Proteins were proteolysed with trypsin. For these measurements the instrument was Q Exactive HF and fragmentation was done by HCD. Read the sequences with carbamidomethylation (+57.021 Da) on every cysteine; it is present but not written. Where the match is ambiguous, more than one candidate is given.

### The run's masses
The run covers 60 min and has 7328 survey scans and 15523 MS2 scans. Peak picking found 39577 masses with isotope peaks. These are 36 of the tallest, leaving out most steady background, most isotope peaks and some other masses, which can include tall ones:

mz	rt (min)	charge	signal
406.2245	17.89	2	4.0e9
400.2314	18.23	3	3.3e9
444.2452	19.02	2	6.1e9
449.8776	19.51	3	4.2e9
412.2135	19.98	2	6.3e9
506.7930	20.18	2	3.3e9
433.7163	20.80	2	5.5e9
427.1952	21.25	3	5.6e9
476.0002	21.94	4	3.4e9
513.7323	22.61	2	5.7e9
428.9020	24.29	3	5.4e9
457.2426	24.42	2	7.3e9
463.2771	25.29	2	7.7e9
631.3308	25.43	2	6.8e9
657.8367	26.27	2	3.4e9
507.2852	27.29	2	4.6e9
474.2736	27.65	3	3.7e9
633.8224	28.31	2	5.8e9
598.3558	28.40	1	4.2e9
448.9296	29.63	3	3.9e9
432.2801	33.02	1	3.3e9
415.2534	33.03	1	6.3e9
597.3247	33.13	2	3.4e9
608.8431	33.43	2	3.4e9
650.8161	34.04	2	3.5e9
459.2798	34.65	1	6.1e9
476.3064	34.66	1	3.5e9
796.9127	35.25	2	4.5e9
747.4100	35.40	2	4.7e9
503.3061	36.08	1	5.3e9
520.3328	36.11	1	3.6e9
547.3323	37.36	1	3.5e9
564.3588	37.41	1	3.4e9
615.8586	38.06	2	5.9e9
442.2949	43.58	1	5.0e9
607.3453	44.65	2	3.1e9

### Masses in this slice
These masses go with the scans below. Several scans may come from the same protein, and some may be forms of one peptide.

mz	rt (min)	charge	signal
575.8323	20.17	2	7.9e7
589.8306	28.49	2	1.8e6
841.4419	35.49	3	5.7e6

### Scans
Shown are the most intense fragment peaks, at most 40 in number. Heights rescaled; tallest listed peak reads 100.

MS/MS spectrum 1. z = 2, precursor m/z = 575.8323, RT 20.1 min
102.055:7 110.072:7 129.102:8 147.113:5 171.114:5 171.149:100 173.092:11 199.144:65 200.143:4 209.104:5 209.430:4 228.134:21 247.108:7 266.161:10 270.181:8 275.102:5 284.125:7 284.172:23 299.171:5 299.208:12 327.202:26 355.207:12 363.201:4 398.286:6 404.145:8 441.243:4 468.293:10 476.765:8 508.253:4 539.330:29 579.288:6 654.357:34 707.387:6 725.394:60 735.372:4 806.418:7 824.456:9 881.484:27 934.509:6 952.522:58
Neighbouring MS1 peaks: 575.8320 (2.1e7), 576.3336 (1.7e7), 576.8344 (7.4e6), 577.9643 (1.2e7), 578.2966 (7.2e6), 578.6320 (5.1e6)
Annotation:
* 102.055 = imm E
* 110.072 = imm H
* 129.102 = y1-H2O+
* 147.113 = y1+
* 171.114 = internal VA
* 171.149 = a2+
* 199.144 = b2+
* 209.104 = internal HA
* 228.134 = internal AGV
* 270.181 = b3+
* 299.171 = internal VAAG
* 355.207 = y3+
* 441.243 = y9++
* 468.293 = y4+
* 476.765 = y10++
* 654.357 = y6+
* 881.484 = y9+
* 934.509 = y10-H2O+
* 952.522 = y10+
Best match: VVAAGVGELHAK
Confidence: fairly confident
Other candidates: VVAAGVGELAHK - doubtful

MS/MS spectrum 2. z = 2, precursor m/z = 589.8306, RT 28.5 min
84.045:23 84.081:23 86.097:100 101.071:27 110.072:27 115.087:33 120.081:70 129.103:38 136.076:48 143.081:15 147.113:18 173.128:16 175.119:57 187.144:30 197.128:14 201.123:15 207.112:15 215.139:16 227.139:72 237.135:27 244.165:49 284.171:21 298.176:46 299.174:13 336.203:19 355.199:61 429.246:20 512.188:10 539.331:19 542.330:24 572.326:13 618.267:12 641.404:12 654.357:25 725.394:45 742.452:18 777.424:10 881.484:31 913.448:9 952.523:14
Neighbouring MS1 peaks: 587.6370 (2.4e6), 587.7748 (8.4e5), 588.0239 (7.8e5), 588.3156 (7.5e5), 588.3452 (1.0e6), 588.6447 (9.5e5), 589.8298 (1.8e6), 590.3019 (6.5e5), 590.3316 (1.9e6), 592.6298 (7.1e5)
Annotation:
* 84.045 = imm E-H2O
* 84.081 = imm K-NH3
* 86.097 = imm L/I
* 110.072 = imm H
* 129.103 = y1-H2O+
* 147.113 = y1+
* 201.123 = y2-NH3+
* 227.139 = b2+
* 298.176 = b3+
* 299.174 = internal VAAG
* 654.357 = y6+
* 881.484 = y9+
* 952.523 = y10+
Best match: [Formyl]-VVAAGVGELHAK
Confidence: doubtful
Other candidates: none found

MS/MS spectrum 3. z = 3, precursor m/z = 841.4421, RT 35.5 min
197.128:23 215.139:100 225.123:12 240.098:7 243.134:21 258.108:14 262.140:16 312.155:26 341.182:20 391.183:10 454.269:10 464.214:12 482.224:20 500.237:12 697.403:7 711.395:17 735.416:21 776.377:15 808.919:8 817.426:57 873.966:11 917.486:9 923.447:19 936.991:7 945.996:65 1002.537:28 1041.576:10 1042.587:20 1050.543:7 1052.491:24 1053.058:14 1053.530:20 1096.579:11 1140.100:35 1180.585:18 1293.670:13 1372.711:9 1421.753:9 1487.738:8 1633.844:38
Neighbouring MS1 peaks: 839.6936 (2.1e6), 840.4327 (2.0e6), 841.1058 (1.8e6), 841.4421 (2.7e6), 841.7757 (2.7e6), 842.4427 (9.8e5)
Annotation:
* 215.139 = a2+
* 225.123 = b2-H2O+
* 243.134 = b2+
* 312.155 = b3-H2O+
* 1096.579 = y20++
* 1140.100 = y21++
Best match: IESGDATDLSFKRGGQIETLDIR picked at isotope +1
Confidence: tentative
Other candidates: ITDSSPSSTSTSNSQRLDILKQR picked at isotope +1 - doubtful

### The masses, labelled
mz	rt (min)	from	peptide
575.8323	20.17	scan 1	VVAAGVGELHAK
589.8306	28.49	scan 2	[Formyl]-VVAAGVGELHAK (only a guess)
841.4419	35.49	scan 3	IESGDATDLSFKRGGQIETLDIR picked at isotope +1 (uncertain)